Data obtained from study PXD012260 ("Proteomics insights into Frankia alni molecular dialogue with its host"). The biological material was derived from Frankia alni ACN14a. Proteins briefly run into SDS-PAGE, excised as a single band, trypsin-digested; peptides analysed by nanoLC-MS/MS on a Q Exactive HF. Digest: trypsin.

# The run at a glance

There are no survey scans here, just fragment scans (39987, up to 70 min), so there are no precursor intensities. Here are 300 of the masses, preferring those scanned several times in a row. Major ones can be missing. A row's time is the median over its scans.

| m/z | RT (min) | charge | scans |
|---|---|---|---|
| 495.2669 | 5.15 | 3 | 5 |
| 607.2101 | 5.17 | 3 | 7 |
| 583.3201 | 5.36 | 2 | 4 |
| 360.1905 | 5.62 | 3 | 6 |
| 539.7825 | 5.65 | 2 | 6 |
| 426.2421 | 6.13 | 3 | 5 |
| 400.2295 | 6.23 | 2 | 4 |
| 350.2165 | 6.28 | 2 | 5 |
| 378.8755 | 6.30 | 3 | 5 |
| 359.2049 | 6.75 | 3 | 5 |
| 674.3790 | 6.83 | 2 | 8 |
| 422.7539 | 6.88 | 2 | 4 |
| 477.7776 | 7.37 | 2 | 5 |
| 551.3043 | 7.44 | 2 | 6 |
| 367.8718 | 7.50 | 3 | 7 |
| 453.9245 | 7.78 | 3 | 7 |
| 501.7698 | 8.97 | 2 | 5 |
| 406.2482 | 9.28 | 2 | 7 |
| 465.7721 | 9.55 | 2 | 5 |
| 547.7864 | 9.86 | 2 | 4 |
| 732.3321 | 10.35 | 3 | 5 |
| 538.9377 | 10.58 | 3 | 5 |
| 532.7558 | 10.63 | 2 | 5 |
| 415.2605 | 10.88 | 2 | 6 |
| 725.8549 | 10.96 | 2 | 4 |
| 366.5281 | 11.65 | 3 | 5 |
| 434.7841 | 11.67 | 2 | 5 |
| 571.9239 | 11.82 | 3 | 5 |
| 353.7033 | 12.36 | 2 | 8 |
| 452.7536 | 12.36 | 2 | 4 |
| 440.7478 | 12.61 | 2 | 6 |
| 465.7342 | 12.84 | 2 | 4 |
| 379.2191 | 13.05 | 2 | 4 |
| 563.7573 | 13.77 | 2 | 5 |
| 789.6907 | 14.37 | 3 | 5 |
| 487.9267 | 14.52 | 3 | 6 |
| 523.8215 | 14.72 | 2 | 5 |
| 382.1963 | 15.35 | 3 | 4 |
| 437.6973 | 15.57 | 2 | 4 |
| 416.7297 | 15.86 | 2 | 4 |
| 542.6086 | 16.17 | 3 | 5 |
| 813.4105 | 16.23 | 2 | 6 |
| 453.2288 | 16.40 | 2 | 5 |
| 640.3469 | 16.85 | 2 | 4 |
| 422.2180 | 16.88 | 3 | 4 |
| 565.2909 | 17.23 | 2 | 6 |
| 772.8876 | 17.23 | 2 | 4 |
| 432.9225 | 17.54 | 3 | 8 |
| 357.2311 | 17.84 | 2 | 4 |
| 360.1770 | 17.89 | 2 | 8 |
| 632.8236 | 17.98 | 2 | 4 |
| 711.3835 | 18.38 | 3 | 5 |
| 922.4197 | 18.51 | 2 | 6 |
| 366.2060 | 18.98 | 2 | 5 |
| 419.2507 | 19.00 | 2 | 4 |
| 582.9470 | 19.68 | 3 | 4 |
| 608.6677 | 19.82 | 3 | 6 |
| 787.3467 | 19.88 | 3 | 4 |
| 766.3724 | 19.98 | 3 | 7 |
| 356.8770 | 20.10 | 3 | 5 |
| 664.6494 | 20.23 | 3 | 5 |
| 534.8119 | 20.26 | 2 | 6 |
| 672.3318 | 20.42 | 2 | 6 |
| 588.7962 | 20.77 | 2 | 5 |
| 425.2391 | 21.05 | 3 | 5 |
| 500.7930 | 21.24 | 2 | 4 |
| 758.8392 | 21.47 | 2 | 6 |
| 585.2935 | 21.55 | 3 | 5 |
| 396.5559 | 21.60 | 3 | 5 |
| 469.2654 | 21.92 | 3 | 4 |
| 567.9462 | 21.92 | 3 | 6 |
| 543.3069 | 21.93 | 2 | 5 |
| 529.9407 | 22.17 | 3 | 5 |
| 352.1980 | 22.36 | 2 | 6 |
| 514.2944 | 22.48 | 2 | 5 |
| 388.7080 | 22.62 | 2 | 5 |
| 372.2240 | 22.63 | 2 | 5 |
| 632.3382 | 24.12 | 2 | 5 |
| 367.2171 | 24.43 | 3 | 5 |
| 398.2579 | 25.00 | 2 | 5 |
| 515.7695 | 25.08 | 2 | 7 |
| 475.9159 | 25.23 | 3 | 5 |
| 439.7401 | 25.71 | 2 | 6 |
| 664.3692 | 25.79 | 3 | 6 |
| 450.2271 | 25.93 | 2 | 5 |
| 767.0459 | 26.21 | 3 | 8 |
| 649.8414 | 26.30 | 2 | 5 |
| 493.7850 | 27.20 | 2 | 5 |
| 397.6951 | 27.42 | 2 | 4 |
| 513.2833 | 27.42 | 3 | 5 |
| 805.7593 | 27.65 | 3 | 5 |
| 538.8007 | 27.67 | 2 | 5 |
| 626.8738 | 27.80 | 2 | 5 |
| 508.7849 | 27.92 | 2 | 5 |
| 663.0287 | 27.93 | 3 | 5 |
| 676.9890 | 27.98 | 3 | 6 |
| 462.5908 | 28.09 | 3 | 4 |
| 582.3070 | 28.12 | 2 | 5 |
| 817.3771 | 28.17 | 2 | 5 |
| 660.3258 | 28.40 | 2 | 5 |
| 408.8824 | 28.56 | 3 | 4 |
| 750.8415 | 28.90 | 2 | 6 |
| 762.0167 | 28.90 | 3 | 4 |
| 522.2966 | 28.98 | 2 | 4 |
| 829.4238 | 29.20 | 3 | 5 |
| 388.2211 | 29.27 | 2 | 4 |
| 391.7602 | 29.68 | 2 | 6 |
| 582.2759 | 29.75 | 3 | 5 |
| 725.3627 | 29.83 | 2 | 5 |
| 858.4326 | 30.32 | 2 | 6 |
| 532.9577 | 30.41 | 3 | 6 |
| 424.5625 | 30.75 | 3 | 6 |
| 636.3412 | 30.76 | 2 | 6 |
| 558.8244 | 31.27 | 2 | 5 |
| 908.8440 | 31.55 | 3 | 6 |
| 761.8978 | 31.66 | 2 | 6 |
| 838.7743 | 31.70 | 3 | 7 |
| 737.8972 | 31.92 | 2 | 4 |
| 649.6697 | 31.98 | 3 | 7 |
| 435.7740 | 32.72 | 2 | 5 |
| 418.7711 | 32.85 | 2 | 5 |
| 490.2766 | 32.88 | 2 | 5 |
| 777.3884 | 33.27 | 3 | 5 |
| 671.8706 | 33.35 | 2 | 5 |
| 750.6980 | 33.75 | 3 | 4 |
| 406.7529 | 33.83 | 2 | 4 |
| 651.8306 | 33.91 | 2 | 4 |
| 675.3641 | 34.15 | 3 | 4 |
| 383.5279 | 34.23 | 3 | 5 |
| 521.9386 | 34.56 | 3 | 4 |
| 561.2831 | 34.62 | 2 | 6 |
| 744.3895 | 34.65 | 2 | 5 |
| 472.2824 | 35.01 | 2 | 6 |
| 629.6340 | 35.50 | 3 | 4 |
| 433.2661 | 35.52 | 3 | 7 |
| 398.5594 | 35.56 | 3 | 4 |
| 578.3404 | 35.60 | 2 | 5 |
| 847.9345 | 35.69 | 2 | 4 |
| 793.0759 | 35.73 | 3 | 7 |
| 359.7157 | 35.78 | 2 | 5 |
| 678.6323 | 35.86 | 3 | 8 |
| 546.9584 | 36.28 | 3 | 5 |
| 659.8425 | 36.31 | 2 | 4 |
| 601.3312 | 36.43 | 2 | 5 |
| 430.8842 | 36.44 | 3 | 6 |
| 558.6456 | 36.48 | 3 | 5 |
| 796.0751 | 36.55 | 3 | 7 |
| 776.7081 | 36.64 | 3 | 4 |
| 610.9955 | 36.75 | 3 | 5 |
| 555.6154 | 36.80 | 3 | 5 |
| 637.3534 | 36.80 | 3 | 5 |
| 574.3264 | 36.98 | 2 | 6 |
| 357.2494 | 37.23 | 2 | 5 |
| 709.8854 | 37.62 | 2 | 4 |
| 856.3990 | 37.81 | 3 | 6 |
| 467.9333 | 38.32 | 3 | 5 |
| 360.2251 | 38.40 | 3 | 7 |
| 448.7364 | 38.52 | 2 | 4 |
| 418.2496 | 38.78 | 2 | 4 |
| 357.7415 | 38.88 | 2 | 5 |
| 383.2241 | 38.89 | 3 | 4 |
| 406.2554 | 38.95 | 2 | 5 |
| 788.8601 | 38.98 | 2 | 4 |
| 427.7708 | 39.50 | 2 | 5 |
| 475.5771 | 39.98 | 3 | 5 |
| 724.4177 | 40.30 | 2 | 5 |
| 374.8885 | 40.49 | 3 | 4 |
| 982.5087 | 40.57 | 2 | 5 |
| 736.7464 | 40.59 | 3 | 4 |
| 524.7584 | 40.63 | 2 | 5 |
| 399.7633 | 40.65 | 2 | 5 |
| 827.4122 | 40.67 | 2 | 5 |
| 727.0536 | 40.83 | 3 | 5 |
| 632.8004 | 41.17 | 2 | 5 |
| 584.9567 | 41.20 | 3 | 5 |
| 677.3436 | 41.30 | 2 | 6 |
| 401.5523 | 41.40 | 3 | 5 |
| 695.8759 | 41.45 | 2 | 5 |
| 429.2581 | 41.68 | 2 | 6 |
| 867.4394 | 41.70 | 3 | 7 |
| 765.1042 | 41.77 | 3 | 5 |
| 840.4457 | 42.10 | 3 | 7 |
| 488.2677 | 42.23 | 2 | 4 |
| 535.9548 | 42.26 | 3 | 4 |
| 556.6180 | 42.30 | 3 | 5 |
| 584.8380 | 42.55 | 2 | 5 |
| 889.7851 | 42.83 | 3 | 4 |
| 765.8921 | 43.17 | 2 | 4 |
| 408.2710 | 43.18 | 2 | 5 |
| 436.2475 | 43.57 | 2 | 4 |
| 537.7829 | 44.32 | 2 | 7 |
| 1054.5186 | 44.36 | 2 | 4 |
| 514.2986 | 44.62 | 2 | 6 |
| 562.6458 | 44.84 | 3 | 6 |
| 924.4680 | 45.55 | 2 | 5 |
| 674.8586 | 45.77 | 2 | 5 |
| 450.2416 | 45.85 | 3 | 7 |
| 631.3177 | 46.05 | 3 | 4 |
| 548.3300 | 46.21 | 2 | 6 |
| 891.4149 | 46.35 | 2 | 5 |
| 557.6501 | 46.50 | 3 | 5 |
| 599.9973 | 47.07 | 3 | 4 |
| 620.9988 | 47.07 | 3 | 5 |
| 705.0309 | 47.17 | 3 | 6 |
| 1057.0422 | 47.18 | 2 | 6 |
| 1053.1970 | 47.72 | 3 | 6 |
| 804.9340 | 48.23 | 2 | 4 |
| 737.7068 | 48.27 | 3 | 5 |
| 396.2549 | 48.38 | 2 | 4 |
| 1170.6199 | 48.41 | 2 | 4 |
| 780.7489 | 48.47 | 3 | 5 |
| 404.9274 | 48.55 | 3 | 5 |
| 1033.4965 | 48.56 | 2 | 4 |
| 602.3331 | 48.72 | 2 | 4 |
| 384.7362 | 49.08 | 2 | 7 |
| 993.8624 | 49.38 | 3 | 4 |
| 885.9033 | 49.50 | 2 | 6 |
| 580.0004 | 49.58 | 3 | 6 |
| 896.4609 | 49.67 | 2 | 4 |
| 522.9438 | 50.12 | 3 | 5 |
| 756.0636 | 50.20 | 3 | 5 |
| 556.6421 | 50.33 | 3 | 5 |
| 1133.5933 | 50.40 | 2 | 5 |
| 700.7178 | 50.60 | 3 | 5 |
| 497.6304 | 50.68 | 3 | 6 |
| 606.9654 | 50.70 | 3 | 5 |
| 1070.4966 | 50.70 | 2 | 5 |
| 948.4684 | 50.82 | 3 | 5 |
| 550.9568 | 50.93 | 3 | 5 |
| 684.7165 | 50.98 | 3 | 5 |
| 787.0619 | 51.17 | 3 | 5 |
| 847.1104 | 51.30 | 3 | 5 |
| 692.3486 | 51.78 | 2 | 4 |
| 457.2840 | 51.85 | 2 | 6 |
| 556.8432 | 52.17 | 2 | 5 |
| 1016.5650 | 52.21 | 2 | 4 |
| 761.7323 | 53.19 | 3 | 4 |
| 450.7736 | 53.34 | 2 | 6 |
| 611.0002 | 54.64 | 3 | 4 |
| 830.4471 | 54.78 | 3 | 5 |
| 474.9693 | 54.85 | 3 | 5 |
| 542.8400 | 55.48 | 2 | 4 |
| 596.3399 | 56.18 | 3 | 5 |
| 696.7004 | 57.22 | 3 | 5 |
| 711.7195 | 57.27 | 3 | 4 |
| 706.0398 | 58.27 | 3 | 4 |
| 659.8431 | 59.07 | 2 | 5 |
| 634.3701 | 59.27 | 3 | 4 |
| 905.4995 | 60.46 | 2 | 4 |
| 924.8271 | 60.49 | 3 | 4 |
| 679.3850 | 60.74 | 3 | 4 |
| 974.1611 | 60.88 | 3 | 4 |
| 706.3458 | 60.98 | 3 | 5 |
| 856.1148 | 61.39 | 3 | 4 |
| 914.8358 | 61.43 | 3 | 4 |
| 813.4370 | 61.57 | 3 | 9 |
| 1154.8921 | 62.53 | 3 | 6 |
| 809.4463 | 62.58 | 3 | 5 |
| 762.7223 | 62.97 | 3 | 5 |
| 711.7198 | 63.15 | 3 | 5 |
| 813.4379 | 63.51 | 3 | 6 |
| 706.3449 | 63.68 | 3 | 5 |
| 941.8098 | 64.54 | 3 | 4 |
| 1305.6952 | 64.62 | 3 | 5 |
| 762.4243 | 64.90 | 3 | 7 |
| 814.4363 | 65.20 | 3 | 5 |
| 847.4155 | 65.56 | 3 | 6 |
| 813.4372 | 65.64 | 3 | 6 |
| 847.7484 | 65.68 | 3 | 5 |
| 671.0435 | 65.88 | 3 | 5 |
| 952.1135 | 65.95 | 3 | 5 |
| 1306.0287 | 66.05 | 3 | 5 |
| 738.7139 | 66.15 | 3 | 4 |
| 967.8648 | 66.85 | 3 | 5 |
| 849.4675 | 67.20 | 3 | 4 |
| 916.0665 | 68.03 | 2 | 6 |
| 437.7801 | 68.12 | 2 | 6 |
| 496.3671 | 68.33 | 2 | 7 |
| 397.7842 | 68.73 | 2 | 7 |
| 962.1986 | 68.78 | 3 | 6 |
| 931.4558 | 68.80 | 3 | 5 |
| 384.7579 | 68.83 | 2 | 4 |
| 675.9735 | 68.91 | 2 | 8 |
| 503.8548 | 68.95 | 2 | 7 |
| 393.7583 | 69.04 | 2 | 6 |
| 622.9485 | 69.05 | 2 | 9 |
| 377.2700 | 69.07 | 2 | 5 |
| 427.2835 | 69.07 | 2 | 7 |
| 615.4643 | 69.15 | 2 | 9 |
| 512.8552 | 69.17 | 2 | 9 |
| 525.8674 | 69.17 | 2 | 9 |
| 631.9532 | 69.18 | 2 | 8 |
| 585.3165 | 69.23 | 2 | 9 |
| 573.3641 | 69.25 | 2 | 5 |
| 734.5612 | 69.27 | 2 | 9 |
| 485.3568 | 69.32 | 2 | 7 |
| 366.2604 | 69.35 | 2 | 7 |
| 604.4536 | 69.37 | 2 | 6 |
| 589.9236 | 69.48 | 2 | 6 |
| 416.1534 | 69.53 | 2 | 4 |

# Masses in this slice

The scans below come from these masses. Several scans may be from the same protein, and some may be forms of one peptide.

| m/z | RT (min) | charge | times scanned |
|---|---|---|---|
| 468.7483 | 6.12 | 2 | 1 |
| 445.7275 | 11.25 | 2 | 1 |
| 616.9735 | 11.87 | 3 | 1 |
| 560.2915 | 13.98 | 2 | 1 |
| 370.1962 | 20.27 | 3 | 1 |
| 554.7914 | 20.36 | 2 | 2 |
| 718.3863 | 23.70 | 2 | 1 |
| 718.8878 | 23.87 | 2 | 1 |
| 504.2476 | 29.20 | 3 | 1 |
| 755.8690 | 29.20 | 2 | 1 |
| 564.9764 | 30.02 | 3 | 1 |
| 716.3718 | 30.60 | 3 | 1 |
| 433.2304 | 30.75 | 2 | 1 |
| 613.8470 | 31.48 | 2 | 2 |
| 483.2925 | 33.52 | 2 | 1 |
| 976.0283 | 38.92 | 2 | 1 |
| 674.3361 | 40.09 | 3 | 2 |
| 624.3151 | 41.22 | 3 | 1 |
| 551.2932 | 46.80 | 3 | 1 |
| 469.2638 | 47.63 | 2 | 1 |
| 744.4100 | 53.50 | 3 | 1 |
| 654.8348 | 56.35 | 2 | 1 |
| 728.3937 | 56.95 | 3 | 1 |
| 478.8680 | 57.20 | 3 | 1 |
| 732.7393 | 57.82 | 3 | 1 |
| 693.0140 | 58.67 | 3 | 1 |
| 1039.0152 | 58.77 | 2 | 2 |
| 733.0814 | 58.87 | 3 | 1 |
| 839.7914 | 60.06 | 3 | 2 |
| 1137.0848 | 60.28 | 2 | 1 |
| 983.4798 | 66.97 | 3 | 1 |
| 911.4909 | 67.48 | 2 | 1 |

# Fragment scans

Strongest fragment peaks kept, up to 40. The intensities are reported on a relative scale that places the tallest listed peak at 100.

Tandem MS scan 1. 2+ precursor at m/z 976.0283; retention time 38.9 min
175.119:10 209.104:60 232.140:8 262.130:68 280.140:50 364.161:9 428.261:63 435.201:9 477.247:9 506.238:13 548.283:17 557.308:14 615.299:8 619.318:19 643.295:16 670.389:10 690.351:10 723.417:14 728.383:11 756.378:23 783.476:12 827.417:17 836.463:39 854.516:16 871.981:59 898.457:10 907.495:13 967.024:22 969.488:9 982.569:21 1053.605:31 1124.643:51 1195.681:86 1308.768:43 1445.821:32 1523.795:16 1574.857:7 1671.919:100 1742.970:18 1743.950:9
Best match: HAAPEHLAAAQALLEPVGR
Confidence: 99%
Alternative assignments: -
From: Pyrroline-5-carboxylate reductase (proC, Q0RS26)
Peaks accounted for:
y1: 175.12
b2: 209.10
y2: 232.14
b3-H2O: 262.13
b3: 280.14
int. PEH: 364.16
y4: 428.26
int. APEH: 435.20
int. PEHL: 477.25
b5: 506.24
int. PEHLA: 548.28
y5: 557.31
a6: 615.30
int. PEHLAA: 619.32
b6: 643.30
y6: 670.39
y14^2: 723.42
a7: 728.38
b7: 756.38
y7: 783.48
b8: 827.42
y16^2: 836.46
y8: 854.52
y17^2: 871.98
b9: 898.46
y18^2: 907.50
parent-H2O^2: 967.02
b10: 969.49
y9: 982.57
y10: 1053.61
y11: 1124.64
y12: 1195.68
y13: 1308.77
y14: 1445.82
b15: 1523.80
y15: 1574.86
y16: 1671.92
y17: 1742.97

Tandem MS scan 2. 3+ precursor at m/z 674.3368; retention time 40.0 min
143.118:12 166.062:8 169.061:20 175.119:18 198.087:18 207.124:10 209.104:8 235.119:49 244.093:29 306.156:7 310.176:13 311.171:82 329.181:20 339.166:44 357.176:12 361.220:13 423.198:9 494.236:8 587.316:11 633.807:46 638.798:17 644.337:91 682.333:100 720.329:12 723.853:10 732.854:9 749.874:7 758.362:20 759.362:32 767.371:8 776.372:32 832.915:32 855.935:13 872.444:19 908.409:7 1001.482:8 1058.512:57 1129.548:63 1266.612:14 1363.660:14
Best match: EGGLLSTPHAGELDGPESVR
Confidence: 99%
Alternative assignments: -
From: Adenosine deaminase (Adenosine aminohydrolase) (FRAAL6786, Q0RAY1)
Peaks accounted for:
b2-H2O: 169.06
y1: 175.12
int. PH-CO: 207.12
int. HA: 209.10
int. PH: 235.12
b3: 244.09
int. PHA: 306.16
a4: 329.18
b4-H2O: 339.17
b4: 357.18
y3: 361.22
int. STPH: 423.20
y5: 587.32
y12^2: 633.81
y6: 644.34
y13^2: 682.33
y14-H2O^2: 723.85
y14^2: 732.85
y7: 759.36
y15-H2O^2: 767.37
y15^2: 776.37
y16^2: 832.92
y8: 872.44
y9: 1001.48
y10: 1058.51
y11: 1129.55
y12: 1266.61
y13: 1363.66

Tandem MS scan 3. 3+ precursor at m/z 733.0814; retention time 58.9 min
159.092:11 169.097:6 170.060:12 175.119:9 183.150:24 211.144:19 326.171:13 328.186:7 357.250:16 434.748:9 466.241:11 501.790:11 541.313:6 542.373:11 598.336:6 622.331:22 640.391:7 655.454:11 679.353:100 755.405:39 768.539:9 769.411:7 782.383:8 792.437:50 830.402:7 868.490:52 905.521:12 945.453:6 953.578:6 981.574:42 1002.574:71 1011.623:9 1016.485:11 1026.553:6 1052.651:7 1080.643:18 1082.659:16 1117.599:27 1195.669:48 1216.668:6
Best match: VGREVVDLLVDPLLGGVYAGR
Confidence: 99%
Alternative assignments: -
From: Coproporphyrinogen III oxidase (hemG, Q0RNY4)
Peaks accounted for:
y1: 175.12
int. PL-CO: 183.15
int. PL: 211.14
int. DPL: 326.17
int. EVV: 328.19
b8^2: 434.75
y4: 466.24
y10^2: 501.79
b5: 541.31
b11^2: 598.34
y6: 622.33
y7: 679.35
b7: 755.41
y8: 792.44
b8: 868.49
y9: 905.52
a9: 953.58
b9: 981.57
y10: 1002.57
a10: 1052.65
b10: 1080.64
y11: 1117.60
b11: 1195.67
y12: 1216.67
Likely interfering peptide: WPAVQEAYAVANELLGKPIK (3+), giving y3 357.25, y6 655.45, y7 768.54, b7 782.38, b8 945.45, y9 1011.62, b9 1016.49, y10 1082.66

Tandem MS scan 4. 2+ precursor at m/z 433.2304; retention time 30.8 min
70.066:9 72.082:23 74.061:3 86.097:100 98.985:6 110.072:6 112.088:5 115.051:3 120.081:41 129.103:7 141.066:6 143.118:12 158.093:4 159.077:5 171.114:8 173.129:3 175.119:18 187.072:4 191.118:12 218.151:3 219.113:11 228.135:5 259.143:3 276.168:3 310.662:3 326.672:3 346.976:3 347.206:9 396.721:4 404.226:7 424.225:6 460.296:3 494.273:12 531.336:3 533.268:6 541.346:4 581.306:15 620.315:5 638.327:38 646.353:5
Best match: GGLGSFATR
Confidence: 99%
Alternative assignments: -
From: Coproporphyrinogen III oxidase (hemG, Q0RNY4)
Peaks accounted for:
immonium T: 74.06
immonium L/I: 86.10
immonium R-NH3: 112.09
b2: 115.05
immonium F: 120.08
int. GL-CO: 143.12
y1-NH3: 158.09
int. GL: 171.11
y1: 175.12
int. FA-CO: 191.12
int. FA: 219.11
b3: 228.14
y2-NH3: 259.14
y2: 276.17
y6-H2O^2: 310.66
y3: 347.21
parent-H2O^2: 424.23
y4: 494.27
y5: 581.31
y6-H2O: 620.32
y6: 638.33

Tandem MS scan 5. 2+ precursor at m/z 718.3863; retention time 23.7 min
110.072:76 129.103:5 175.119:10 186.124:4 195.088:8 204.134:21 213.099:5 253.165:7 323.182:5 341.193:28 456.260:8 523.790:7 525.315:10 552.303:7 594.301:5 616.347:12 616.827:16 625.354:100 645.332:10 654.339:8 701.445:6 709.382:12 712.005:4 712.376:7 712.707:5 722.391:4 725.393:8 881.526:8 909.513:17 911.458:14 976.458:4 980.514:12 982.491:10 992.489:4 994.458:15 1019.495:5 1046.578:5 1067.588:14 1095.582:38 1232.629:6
Best match: ADLRPGVSDALHGK
Confidence: 99%
Alternative assignments: -
From: Thiamine-binding protein domain-containing protein (FRAAL5905, Q0RDD9)
Peaks accounted for:
immonium H: 110.07
y1-H2O: 129.10
y2-H2O: 186.12
int. HG: 195.09
y2: 204.13
y3-H2O: 323.18
y3: 341.19
b4: 456.26
y5: 525.32
y12-H2O^2: 616.35
b12^2: 616.83
y12^2: 625.35
b13^2: 645.33
parent-H2O^2: 709.38
b9: 911.46
y10: 980.51
b10: 982.49
a11: 1067.59
b11: 1095.58
b12: 1232.63

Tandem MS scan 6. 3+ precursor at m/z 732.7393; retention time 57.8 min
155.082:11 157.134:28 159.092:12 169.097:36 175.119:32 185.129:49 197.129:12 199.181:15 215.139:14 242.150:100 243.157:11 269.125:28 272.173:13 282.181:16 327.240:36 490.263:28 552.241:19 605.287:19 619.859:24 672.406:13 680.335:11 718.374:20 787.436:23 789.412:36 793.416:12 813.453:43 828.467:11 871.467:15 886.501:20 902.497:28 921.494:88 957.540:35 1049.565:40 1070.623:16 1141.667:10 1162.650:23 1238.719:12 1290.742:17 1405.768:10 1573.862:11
Best match: IAGLPGNPADKLFLALDSVER
Confidence: 99%
Alternative assignments: -
From: TetR family transcriptional regulator (FRAAL1261, Q0RR98)
Peaks accounted for:
int. PG: 155.08
a2: 157.13
int. PA: 169.10
y1: 175.12
b2: 185.13
b3: 242.15
int. PGN: 269.13
y4: 490.26
int. PGNPAD: 552.24
y5: 605.29
y6: 718.37
y14^2: 787.44
y7: 789.41
y8: 902.50
y17^2: 921.49
y9: 1049.57
y10: 1162.65
y11: 1290.74
y12: 1405.77
y14: 1573.86

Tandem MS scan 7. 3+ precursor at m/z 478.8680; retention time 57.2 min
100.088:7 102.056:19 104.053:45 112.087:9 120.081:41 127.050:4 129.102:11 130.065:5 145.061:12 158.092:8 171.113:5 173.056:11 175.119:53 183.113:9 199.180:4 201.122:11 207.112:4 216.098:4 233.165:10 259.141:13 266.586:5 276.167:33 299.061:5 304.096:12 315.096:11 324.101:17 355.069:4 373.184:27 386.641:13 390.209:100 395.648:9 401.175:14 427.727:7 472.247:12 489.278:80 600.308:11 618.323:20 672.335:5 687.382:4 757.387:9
Best match: none found

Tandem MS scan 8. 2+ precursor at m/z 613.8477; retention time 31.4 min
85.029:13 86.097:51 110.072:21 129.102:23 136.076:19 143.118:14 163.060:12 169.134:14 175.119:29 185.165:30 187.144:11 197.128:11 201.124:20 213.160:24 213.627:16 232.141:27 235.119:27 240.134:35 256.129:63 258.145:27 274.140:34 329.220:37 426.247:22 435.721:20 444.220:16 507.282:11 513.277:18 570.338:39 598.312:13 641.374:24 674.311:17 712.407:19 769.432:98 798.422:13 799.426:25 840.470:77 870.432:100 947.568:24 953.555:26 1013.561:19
Best match: SSVLAGAAPQAVR
Confidence: 99%
Alternative assignments: -
From: Adenosine deaminase (Adenosine aminohydrolase) (FRAAL6786, Q0RAY1)
Peaks accounted for:
immonium L/I: 86.10
y1: 175.12
int. VL-CO: 185.17
int. VL: 213.16
int. AAP: 240.13
b3-H2O: 256.13
b3: 274.14
y5: 570.34
y6: 641.37
y7: 712.41
y8: 769.43
y9: 840.47
y10: 953.56
Likely interfering peptide: ISGVPVTEPDGR (2+), giving b2 201.12, y2 232.14, b3 258.15, y4 444.22, y6 674.31, y8 870.43

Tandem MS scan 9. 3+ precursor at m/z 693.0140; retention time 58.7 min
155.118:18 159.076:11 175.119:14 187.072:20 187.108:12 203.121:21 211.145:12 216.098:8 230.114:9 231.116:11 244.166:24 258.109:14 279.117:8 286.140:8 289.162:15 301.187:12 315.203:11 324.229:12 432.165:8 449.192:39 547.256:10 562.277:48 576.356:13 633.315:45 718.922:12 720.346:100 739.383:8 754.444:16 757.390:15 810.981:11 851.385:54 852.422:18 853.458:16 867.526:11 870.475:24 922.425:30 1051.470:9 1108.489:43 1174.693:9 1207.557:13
Best match: VMTNTPLLVGEAMSAIC(+57.02)GGR
Confidence: 99%
Alternative assignments: -
From: Pyrroline-5-carboxylate reductase (proC, Q0RS26)
Peaks accounted for:
int. SA: 159.08
y1: 175.12
int. GE: 187.07
a2: 203.12
int. PL: 211.15
int. TN: 216.10
b2: 231.12
int. GEA: 258.11
int. VGE: 286.14
y3: 289.16
int. PLL: 324.23
y4-NH3: 432.17
y4: 449.19
b5: 547.26
y5: 562.28
y6: 633.32
y7: 720.35
b7-H2O: 739.38
b7: 757.39
y8: 851.39
b8-NH3: 853.46
b8: 870.48
y9: 922.43
y10: 1051.47
y11: 1108.49
y12: 1207.56

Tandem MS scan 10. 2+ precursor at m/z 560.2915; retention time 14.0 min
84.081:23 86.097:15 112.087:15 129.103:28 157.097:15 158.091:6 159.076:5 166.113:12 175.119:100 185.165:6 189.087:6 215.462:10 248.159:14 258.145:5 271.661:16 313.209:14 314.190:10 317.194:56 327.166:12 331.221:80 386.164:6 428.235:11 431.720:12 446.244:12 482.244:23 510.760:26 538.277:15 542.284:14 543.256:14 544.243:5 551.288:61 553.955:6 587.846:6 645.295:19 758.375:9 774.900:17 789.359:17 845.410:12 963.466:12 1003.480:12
Best match: VGTSLTDDRR
Confidence: 99%
Alternative assignments: -
From: VWFA domain-containing protein (FRAAL6484, Q0RBS7)
Peaks accounted for:
immonium L/I: 86.10
immonium R-NH3: 112.09
a2: 129.10
b2: 157.10
y1-NH3: 158.09
int. GT: 159.08
y1: 175.12
int. TS: 189.09
b3: 258.15
y2-H2O: 313.21
y2-NH3: 314.19
b4-H2O: 327.17
y2: 331.22
y3-H2O: 428.24
y7^2: 431.72
y3: 446.24
y8^2: 482.24
y9^2: 510.76
y4-H2O: 543.26
y4-NH3: 544.24
parent-H2O^2: 551.29
y5-NH3: 645.30
y6-NH3: 758.38
b8: 789.36
y7-NH3: 845.41
y9-NH3: 1003.48

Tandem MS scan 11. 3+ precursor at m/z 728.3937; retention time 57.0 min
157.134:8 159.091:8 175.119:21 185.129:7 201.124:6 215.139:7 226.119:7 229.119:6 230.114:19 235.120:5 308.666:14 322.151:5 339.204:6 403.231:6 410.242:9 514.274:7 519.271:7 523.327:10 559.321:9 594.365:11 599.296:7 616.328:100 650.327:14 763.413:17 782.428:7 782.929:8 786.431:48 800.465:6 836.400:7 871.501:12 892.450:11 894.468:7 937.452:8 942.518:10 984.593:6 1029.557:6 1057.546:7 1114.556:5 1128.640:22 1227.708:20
Best match: ALPAGLALAGAGYDGVGIPAC(+57.02)IR
Confidence: 90%
Alternative assignments: -
From: Coproporphyrinogen III oxidase (hemG, Q0RNY4)
Peaks accounted for:
a2: 157.13
y1: 175.12
b2: 185.13
int. PAG: 226.12
y5^2: 308.67
int. LPAG: 339.20
b5: 410.24
y4: 519.27
b6: 523.33
b7: 594.37
y5-NH3: 599.30
y5: 616.33
y7: 786.43
y9: 942.52
y10: 1057.55

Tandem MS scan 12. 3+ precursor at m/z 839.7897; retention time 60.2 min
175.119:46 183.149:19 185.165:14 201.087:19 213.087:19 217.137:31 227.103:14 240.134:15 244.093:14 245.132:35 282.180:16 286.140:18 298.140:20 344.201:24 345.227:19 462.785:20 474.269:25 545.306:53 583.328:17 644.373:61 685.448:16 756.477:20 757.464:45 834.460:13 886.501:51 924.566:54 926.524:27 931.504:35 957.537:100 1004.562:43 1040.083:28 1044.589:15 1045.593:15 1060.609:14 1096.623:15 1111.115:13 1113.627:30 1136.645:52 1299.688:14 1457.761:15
Best match: MLVAFSVTPIGTGEGVAELVAEAVR picked at isotope +1
Confidence: 99%
Alternative assignments: -
From: Thiamine-binding protein domain-containing protein (FRAAL5905, Q0RDD9)
Peaks accounted for:
y1: 175.12
int. AE: 201.09
a2: 217.14
int. GEG: 244.09
b2: 245.13
int. EGV: 286.14
b3: 344.20
y3: 345.23
y4: 474.27
y5: 545.31
y6: 644.37
y7: 757.46
y17^2: 834.46
y8: 886.50
y9: 957.54
y11: 1113.63
y13: 1299.69
y15: 1457.76

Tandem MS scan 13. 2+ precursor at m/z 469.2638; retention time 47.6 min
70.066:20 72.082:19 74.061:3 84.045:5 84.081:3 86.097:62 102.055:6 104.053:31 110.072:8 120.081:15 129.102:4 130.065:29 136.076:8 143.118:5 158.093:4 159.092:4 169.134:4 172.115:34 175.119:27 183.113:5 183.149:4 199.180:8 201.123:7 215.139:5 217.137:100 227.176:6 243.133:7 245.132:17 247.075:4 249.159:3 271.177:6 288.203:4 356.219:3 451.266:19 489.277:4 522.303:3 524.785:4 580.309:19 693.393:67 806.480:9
Best match: MILEYIR
Confidence: 99%
Alternative assignments: -
From: ABM domain-containing protein (FRAAL2473, Q0RMX4)
Peaks accounted for:
immonium E-H2O: 84.05
immonium L/I: 86.10
immonium E: 102.06
immonium M: 104.05
immonium Y: 136.08
y1-NH3: 158.09
y1: 175.12
int. IL-CO: 199.18
int. LE-CO: 215.14
a2: 217.14
int. IL: 227.18
int. LE: 243.13
b2: 245.13
y2-NH3: 271.18
y2: 288.20
int. ILE: 356.22
y3: 451.27
y4: 580.31
y5: 693.39
y6: 806.48

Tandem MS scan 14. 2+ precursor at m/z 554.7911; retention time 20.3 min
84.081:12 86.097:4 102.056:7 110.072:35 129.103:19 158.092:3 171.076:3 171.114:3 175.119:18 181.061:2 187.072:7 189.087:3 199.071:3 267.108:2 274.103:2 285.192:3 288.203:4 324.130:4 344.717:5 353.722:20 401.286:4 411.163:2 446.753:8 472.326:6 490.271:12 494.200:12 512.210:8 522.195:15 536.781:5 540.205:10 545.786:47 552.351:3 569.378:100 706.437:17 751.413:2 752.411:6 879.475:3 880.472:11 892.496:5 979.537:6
Best match: ESGEHPALLR
Confidence: 99%
Alternative assignments: -
From: Pyrroline-5-carboxylate reductase (proC, Q0RS26)
Peaks accounted for:
immonium L/I: 86.10
a1: 102.06
immonium H: 110.07
y1-NH3: 158.09
y1: 175.12
int. GE: 187.07
a2: 189.09
b2-H2O: 199.07
int. EH: 267.11
b3: 274.10
y5^2: 285.19
y2: 288.20
int. GEH: 324.13
y6^2: 353.72
y3: 401.29
int. SGEH: 411.16
y8^2: 446.75
y4: 472.33
y9^2: 490.27
a5: 512.21
b5-H2O: 522.20
b5: 540.21
parent-H2O^2: 545.79
y5-NH3: 552.35
y5: 569.38
y6: 706.44
y8: 892.50
y9: 979.54

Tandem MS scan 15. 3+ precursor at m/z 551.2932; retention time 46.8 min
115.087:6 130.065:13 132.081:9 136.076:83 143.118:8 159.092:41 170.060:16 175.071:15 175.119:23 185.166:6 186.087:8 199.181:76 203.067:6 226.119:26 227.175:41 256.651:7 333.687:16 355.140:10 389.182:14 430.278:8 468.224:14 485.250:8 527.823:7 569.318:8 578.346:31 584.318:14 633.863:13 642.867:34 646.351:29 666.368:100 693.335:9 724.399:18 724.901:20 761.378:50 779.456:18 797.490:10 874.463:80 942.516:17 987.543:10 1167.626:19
Best match: WGGALPQYLPGHLSR
Confidence: 99%
Alternative assignments: -
From: Coproporphyrinogen III oxidase (hemG, Q0RNY4)
Peaks accounted for:
immonium Y: 136.08
immonium W: 159.09
y1: 175.12
int. GGA: 186.09
int. PQ: 226.12
y4^2: 256.65
y6^2: 333.69
int. PQY: 389.18
b5: 485.25
y5: 569.32
y10^2: 584.32
y6: 666.37
b7-NH3: 693.34
y14-H2O^2: 724.40
y14-H2O^2+i: 724.90
y7: 779.46
y8: 942.52
y10: 1167.63

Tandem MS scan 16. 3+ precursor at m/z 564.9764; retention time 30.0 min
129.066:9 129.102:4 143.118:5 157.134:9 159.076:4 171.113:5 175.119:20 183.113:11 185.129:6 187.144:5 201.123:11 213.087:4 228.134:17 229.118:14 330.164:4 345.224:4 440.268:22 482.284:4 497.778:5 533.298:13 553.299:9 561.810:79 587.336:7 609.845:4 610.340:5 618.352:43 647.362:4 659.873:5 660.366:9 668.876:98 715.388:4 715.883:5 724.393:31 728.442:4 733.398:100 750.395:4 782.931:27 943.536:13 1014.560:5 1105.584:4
Best match: GAVETLGADRLQHGIR
Confidence: 99%
Alternative assignments: -
From: Adenosine deaminase (Adenosine aminohydrolase) (FRAAL6786, Q0RAY1)
Peaks accounted for:
b2: 129.07
int. AV-CO: 143.12
int. AV: 171.11
y1: 175.12
int. VE-CO: 201.12
b3: 228.13
int. VE: 229.12
int. VET: 330.16
y3: 345.22
y7^2: 440.27
y4: 482.28
y8^2: 497.78
y9^2: 533.30
b6-H2O: 553.30
y10^2: 561.81
y11-NH3^2: 609.85
y5: 610.34
y11^2: 618.35
y12-H2O^2: 659.87
y12-NH3^2: 660.37
y12^2: 668.88
y13-H2O^2: 724.39
y13^2: 733.40
y14^2: 782.93
y10-NH3: 1105.58

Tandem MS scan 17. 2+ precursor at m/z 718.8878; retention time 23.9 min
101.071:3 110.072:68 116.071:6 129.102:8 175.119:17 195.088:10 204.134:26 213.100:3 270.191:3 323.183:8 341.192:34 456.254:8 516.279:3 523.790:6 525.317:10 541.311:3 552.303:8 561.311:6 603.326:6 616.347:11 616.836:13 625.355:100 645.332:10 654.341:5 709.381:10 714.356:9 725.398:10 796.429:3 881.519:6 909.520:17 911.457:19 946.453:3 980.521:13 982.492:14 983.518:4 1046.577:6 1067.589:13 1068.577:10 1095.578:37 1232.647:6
Best match: ADLRPGVSDALHGK picked at isotope +1
Confidence: 99%
Alternative assignments: -
From: Thiamine-binding protein domain-containing protein (FRAAL5905, Q0RDD9)
Peaks accounted for:
immonium H: 110.07
y1-H2O: 129.10
int. HG: 195.09
y2: 204.13
int. LR: 270.19
y3-H2O: 323.18
y3: 341.19
b4: 456.25
y5: 525.32
y12-H2O^2: 616.35
y12-NH3^2: 616.84
y12^2: 625.36
b13^2: 645.33
parent-H2O^2: 709.38
b8: 796.43
b9: 911.46
y10: 980.52
b10: 982.49
a11: 1067.59
b11: 1095.58
b12: 1232.65

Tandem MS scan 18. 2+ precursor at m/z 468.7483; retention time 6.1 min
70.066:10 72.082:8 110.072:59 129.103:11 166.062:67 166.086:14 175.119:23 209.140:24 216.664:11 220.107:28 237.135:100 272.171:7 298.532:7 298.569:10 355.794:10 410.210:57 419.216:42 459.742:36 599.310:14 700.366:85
Best match: VHTEPTPR
Confidence: 99%
Alternative assignments: -
From: VWFA domain-containing protein (FRAAL6484, Q0RBS7)
Peaks accounted for:
immonium P: 70.07
immonium V: 72.08
immonium H: 110.07
y1: 175.12
a2: 209.14
b2: 237.14
y2: 272.17
y7-H2O^2: 410.21
y7^2: 419.22
parent-H2O^2: 459.74
y5: 599.31
y6: 700.37

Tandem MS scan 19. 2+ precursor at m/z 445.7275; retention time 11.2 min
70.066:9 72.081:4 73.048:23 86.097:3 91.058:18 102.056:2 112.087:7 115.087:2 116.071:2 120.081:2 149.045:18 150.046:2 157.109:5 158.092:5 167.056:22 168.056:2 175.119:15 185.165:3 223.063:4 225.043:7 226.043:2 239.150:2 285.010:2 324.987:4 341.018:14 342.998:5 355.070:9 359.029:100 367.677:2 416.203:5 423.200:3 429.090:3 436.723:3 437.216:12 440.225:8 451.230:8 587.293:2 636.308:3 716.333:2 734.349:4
Best match: RPADFER
Confidence: 98%
Alternative assignments: -
From: Adenosine deaminase (Adenosine aminohydrolase) (FRAAL6786, Q0RAY1)
Peaks accounted for:
immonium P: 70.07
immonium E: 102.06
immonium R-NH3: 112.09
immonium F: 120.08
y1-H2O: 157.11
y1-NH3: 158.09
y1: 175.12
y6^2: 367.68
b4-NH3: 423.20
parent-H2O^2: 436.72
parent-NH3^2: 437.22
b4: 440.23
y3: 451.23
b5: 587.29
b6: 716.33
y6: 734.35

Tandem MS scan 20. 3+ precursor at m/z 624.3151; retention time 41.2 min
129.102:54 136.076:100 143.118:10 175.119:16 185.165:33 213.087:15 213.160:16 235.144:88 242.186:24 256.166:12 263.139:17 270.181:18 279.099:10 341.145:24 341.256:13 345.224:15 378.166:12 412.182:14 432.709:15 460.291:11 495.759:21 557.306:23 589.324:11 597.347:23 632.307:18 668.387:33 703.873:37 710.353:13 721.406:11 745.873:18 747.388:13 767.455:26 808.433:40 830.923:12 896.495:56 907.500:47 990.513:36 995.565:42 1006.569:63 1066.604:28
Best match: VYDSPDQAVEVAHTALR
Confidence: 99%
Alternative assignments: -
From: Adenosine deaminase (Adenosine aminohydrolase) (FRAAL6786, Q0RAY1)
Peaks accounted for:
immonium Y: 136.08
y1: 175.12
int. PD: 213.09
a2: 235.14
b2: 263.14
int. YD: 279.10
int. PDQ: 341.15
b3: 378.17
int. PDQA: 412.18
y4: 460.29
y11-NH3^2: 589.32
y5: 597.35
y6: 668.39
y13^2: 703.87
y14^2: 747.39
y7: 767.46
y8: 896.50
y9: 995.57
y10: 1066.60
Likely interfering peptide: LKVVSAFLNTR (2+), giving b2 242.19, b3 341.26, y7 808.43, y8 907.50, y9 1006.57

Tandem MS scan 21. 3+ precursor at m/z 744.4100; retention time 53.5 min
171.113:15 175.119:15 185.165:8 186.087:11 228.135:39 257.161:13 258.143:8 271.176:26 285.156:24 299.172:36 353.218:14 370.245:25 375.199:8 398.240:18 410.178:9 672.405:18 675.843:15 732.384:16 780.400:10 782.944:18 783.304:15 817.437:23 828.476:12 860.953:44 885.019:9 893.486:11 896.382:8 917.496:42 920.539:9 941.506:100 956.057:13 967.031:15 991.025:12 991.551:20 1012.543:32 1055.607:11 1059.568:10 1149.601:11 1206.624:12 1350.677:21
Best match: LGGAVLSGLLGSGHAPGDVVVAER
Confidence: 99%
Alternative assignments: -
From: Pyrroline-5-carboxylate reductase (proC, Q0RS26)
Peaks accounted for:
b2: 171.11
y1: 175.12
int. GGA: 186.09
b3: 228.14
int. LSG: 258.14
a4: 271.18
int. GGAV: 285.16
b4: 299.17
a5: 370.25
y3: 375.20
b5: 398.24
y6: 672.41
y14^2: 675.84
y15^2: 732.38
y17^2: 817.44
y18^2: 860.95
y19^2: 917.50
y9: 941.51
y20^2: 967.03
y10: 1012.54
y23^2: 1059.57
y11: 1149.60
y12: 1206.62
y14: 1350.68

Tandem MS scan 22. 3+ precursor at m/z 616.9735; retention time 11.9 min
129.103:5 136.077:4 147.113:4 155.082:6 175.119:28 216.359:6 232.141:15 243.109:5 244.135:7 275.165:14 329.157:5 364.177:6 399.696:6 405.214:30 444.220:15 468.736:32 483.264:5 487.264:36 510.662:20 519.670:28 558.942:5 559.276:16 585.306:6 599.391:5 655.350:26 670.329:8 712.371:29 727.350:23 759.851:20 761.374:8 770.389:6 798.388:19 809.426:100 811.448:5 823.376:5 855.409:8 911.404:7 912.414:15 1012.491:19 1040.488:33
Best match: RAAAGGADGAGGQPGPAPGGTR
Confidence: 90%
Alternative assignments: -
From: Cytochrome C biogenesis membrane protein (FRAAL1003, Q0RRZ7)
Peaks accounted for:
int. PG: 155.08
y1: 175.12
int. GGQ: 243.11
y5^2: 244.14
b9^2: 364.18
b10^2: 399.70
y9^2: 405.21
y5: 487.26
y7: 655.35
b8: 670.33
y8: 712.37
b9: 727.35
a10: 770.39
b10: 798.39
y9: 809.43
b11: 855.41
a13: 1012.49
b13: 1040.49

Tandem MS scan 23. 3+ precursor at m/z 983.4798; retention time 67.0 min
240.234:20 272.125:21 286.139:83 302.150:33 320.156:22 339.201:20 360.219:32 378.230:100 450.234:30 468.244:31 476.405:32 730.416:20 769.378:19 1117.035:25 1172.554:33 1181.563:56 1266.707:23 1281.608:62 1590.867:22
Best match: unknown

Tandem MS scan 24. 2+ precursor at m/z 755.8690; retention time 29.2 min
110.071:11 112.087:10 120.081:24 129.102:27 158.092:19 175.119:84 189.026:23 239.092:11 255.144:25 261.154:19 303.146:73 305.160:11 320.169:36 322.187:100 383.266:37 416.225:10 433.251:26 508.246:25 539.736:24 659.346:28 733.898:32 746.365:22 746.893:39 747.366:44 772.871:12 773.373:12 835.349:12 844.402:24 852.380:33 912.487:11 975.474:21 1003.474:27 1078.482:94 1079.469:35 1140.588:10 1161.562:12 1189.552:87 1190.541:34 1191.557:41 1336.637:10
Best match: YRIPESQEGEFR
Confidence: 99%
Alternative assignments: -
From: ABM domain-containing protein (FRAAL2473, Q0RMX4)
Peaks accounted for:
immonium R-NH3: 112.09
immonium F: 120.08
y1-NH3: 158.09
y1: 175.12
b2-NH3: 303.15
y2-NH3: 305.16
b2: 320.17
y2: 322.19
b3-NH3: 416.23
b3: 433.25
y4: 508.25
y9^2: 539.74
b5: 659.35
b6: 746.37
parent-NH3^2: 747.37
y7-NH3: 835.35
y7: 852.38
b8: 1003.47
y9: 1078.48
b10: 1189.55
y10: 1191.56
b11: 1336.64

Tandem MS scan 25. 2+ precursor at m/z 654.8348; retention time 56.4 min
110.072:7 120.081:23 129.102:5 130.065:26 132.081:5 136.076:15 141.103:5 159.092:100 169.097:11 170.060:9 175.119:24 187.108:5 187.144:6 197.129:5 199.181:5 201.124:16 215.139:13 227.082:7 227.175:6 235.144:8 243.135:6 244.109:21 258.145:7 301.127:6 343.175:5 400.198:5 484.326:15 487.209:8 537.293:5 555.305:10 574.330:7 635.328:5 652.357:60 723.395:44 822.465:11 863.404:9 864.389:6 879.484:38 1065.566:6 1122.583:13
Best match: WGWGVAPPWRP
Confidence: 99%
Alternative assignments: -
From: ABM domain-containing protein (FRAAL2473, Q0RMX4)
Peaks accounted for:
int. AP-CO: 141.10
immonium W: 159.09
int. AP: 169.10
b2: 244.11
int. WGV: 343.18
int. GWGV: 400.20
b4: 487.21
y4-H2O: 537.29
y4: 555.31
y5-NH3: 635.33
y5: 652.36
y6: 723.40
y7: 822.47
y8: 879.48
y9: 1065.57
y10: 1122.58

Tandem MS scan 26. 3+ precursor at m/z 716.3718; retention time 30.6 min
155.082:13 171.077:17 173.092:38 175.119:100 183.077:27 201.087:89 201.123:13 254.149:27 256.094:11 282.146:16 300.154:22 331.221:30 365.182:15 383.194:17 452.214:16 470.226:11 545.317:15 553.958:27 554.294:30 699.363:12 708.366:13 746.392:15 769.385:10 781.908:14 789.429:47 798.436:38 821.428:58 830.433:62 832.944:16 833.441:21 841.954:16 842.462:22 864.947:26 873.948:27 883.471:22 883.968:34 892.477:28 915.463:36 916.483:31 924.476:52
Best match: EAVTSPAGTTVAALREM(+15.99)DRR
Confidence: 90%
Alternative assignments: -
From: Pyrroline-5-carboxylate reductase (proC, Q0RS26)
Peaks accounted for:
a2: 173.09
y1: 175.12
b2-H2O: 183.08
b2: 201.09
int. VT: 201.12
b3-H2O: 282.15
b3: 300.15
y2: 331.22
b4-H2O: 383.19
b5-H2O: 470.23
y13^2: 746.39
b16-NH3^2: 769.39
y14^2: 781.91
y15-CH4SO^2: 798.44
y15-H2O^2: 821.43
y15^2: 830.43
y16-CH4SO^2: 841.95
y16-CH4SO^2+i: 842.46
y16-H2O^2: 864.95
y16^2: 873.95
y17-CH4SO^2: 892.48
y17-H2O^2: 915.46
y17^2: 924.48

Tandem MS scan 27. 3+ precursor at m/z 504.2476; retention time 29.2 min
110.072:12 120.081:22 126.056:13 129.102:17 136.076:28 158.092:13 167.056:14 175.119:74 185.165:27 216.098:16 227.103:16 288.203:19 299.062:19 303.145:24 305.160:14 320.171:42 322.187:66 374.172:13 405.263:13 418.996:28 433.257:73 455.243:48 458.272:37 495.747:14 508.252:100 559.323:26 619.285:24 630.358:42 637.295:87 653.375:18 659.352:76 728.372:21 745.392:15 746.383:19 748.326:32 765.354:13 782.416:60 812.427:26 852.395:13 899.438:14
Same neutral mass as scan 24, in a different charge state and at about the same time. Recurring here: that scan's b2, b3, b5, b6, y1, y2 and y4.
Best match: YRIPESQEGEFR
Confidence: 99%
Alternative assignments: -
From: ABM domain-containing protein (FRAAL2473, Q0RMX4)
Peaks accounted for:
immonium F: 120.08
immonium Y: 136.08
y1-NH3: 158.09
y1: 175.12
int. SQ: 216.10
int. PE: 227.10
b2-NH3: 303.15
y2-NH3: 305.16
b2: 320.17
y2: 322.19
y6-H2O^2: 374.17
a3: 405.26
b3: 433.26
y4: 508.25
y5-H2O: 619.29
y5: 637.30
b5: 659.35
b6-H2O: 728.37
b6: 746.38
y6-NH3: 748.33
y6: 765.35

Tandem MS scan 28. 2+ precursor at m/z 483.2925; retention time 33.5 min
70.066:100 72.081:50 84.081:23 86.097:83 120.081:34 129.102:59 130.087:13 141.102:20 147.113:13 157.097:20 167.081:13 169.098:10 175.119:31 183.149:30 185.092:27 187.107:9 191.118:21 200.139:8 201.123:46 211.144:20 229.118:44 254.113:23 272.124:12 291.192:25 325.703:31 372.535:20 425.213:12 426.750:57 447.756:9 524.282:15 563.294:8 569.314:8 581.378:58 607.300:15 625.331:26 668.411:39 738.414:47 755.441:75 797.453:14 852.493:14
Best match: LPSSPPVIR
Confidence: 99%
Alternative assignments: -
From: Pyrroline-5-carboxylate reductase (proC, Q0RS26)
Peaks accounted for:
immonium P: 70.07
immonium V: 72.08
immonium L/I: 86.10
int. PS-CO: 157.10
int. PS-H2O: 167.08
y1: 175.12
a2: 183.15
int. PS: 185.09
b2: 211.14
int. PSS-H2O: 254.11
int. PSS: 272.12
y5^2: 291.19
y6-H2O^2: 325.70
y8^2: 426.75
y5: 581.38
y6: 668.41
y7-NH3: 738.41
y7: 755.44
y8: 852.49

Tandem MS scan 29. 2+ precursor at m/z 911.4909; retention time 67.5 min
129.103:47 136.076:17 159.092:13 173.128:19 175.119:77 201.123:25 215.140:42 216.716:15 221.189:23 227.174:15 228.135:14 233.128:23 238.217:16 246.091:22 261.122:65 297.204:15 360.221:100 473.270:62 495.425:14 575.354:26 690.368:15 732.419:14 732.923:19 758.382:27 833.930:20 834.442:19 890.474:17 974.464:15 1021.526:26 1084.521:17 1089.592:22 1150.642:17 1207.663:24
Best match: no reliable match

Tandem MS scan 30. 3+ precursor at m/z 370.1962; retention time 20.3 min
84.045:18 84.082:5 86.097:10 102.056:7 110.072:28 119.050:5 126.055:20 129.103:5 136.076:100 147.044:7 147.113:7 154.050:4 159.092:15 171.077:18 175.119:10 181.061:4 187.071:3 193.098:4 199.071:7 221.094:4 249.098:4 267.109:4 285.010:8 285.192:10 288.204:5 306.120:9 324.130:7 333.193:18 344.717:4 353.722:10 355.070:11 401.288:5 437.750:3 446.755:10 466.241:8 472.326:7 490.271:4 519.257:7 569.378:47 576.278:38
Same neutral mass as scan 14, in a different charge state and at about the same time. Shared peaks include scan 14's y2, y3, y4, y5, y5^2, y6^2, y8^2 and y9^2.
Best match: ESGEHPALLR
Confidence: 99%
Alternative assignments: -
From: Pyrroline-5-carboxylate reductase (proC, Q0RS26)
Peaks accounted for:
immonium E-H2O: 84.05
immonium L/I: 86.10
a1: 102.06
immonium H: 110.07
y1: 175.12
b2-H2O: 199.07
y5^2: 285.19
y2: 288.20
int. GEH-H2O: 306.12
int. GEH: 324.13
y6^2: 353.72
y3: 401.29
y8-H2O^2: 437.75
y8^2: 446.76
y4: 472.33
y9^2: 490.27
y5: 569.38

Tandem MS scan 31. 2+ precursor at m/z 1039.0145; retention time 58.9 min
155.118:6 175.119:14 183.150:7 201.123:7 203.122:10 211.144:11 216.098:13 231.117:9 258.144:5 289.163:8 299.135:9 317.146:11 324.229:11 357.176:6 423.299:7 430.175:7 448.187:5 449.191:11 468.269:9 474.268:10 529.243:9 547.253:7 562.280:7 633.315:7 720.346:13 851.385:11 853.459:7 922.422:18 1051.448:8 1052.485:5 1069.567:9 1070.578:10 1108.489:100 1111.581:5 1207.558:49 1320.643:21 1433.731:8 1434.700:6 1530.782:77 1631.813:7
The same neutral mass as scan 9, at another charge and at about the same time. Recurring here: scan 9's y4, y5, y6, y7, y8, y9, y11 and y12.
Best match: VMTNTPLLVGEAMSAIC(+57.02)GGR
Confidence: 99%
Alternative assignments: -
From: Pyrroline-5-carboxylate reductase (proC, Q0RS26)
Peaks accounted for:
y1: 175.12
int. PL-CO: 183.15
a2: 203.12
int. PL: 211.14
int. TN: 216.10
b2: 231.12
y3: 289.16
int. TNT-H2O: 299.14
int. TNT: 317.15
int. PLL: 324.23
int. VGEA: 357.18
int. PLLV: 423.30
int. MTNT: 448.19
y4: 449.19
b5-H2O: 529.24
b5: 547.25
y5: 562.28
y6: 633.32
y7: 720.35
y8: 851.39
b8-NH3: 853.46
y9: 922.42
y11: 1108.49
y12: 1207.56
y13: 1320.64
y14: 1433.73
y15: 1530.78
y16: 1631.81

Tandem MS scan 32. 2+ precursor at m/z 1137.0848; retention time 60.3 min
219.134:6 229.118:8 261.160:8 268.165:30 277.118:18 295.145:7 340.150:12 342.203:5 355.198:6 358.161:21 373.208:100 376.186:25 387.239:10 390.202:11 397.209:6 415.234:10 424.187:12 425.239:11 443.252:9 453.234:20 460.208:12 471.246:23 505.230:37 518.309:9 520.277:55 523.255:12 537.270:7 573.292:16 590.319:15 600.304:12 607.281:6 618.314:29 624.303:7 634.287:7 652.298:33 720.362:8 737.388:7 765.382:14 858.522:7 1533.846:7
Best match: TGGFTEFGGFSDVIGGILPVFR
Confidence: 60%
Alternative assignments: -
From: Adenosine deaminase (Adenosine aminohydrolase) (FRAAL6786, Q0RAY1), if the peptide is right
Peaks accounted for:
y4: 518.31
y8: 858.52
y15: 1533.85

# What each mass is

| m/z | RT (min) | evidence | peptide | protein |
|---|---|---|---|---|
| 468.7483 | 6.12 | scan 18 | VHTEPTPR | VWFA domain-containing protein (Q0RBS7) |
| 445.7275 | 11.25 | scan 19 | RPADFER | Adenosine deaminase (Adenosine aminohydrolase) (Q0RAY1) |
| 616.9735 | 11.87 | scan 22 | RAAAGGADGAGGQPGPAPGGTR | Cytochrome C biogenesis membrane protein (Q0RRZ7) |
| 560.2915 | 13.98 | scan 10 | VGTSLTDDRR | VWFA domain-containing protein (Q0RBS7) |
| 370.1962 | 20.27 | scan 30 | ESGEHPALLR | proC |
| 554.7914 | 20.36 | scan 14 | ESGEHPALLR | proC |
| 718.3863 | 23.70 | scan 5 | ADLRPGVSDALHGK | Thiamine-binding protein domain-containing protein (Q0RDD9) |
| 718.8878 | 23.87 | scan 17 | ADLRPGVSDALHGK picked at isotope +1 | Thiamine-binding protein domain-containing protein (Q0RDD9) |
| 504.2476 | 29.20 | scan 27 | YRIPESQEGEFR | ABM domain-containing protein (Q0RMX4) |
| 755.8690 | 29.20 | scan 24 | YRIPESQEGEFR | ABM domain-containing protein (Q0RMX4) |
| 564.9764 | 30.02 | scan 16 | GAVETLGADRLQHGIR | Adenosine deaminase (Adenosine aminohydrolase) (Q0RAY1) |
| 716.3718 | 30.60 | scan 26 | EAVTSPAGTTVAALREM(+15.99)DRR | proC |
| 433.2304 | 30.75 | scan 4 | GGLGSFATR | hemG |
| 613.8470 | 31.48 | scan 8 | SSVLAGAAPQAVR | Adenosine deaminase (Adenosine aminohydrolase) (Q0RAY1) |
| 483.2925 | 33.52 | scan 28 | LPSSPPVIR | proC |
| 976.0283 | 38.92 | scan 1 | HAAPEHLAAAQALLEPVGR | proC |
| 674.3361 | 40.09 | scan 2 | EGGLLSTPHAGELDGPESVR | Adenosine deaminase (Adenosine aminohydrolase) (Q0RAY1) |
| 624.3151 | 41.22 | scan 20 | VYDSPDQAVEVAHTALR | Adenosine deaminase (Adenosine aminohydrolase) (Q0RAY1) |
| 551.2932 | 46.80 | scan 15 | WGGALPQYLPGHLSR | hemG |
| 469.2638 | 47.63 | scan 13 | MILEYIR | ABM domain-containing protein (Q0RMX4) |
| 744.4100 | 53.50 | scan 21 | LGGAVLSGLLGSGHAPGDVVVAER | proC |
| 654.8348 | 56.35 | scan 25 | WGWGVAPPWRP | ABM domain-containing protein (Q0RMX4) |
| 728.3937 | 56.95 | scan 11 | ALPAGLALAGAGYDGVGIPAC(+57.02)IR | hemG |
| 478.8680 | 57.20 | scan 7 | unassigned | - |
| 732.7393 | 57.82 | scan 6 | IAGLPGNPADKLFLALDSVER | TetR family transcriptional regulator (Q0RR98) |
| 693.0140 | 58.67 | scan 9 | VMTNTPLLVGEAMSAIC(+57.02)GGR | proC |
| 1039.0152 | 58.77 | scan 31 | VMTNTPLLVGEAMSAIC(+57.02)GGR | proC |
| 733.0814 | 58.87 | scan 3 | VGREVVDLLVDPLLGGVYAGR | hemG |
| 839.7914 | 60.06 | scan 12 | MLVAFSVTPIGTGEGVAELVAEAVR picked at isotope +1 | Thiamine-binding protein domain-containing protein (Q0RDD9) |
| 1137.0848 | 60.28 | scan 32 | TGGFTEFGGFSDVIGGILPVFR (uncertain) | Adenosine deaminase (Adenosine aminohydrolase) (Q0RAY1), if the peptide is right |
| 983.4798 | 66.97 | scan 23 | unassigned | - |
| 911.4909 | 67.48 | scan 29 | unassigned | - |

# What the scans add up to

- Scans 1, 9, 14, 21, 26, 28, 30 and 31: 6 peptides of Pyrroline-5-carboxylate reductase (proC, Q0RS26). These scans cover residues 6-29, 100-147 and 208-237 of its 260 residues.
- Scans 2, 8, 16, 19 and 20: 5 peptides of Adenosine deaminase (Adenosine aminohydrolase) (FRAAL6786, Q0RAY1). These scans cover residues 42-48, 112-128, 160-195 and 282-294 of its 317 residues. Scan 32 may belong here too.
- Scans 3, 4, 11 and 15: 4 peptides of Coproporphyrinogen III oxidase (hemG, Q0RNY4). These scans cover residues 148-168, 219-227, 400-414 and 421-443 of its 495 residues.
- Scans 5, 12 and 17: 2 peptides of Thiamine-binding protein domain-containing protein (FRAAL5905, Q0RDD9). These scans cover residues 1-25 and 74-87 of its 113 residues.
- Scans 10 and 18: 2 peptides of VWFA domain-containing protein (FRAAL6484, Q0RBS7). These scans cover residues 59-66 and 267-276 of its 276 residues.
- Scans 13, 24, 25 and 27: 3 peptides of ABM domain-containing protein (FRAAL2473, Q0RMX4). These scans cover residues 1-19 and 246-256 of its 256 residues.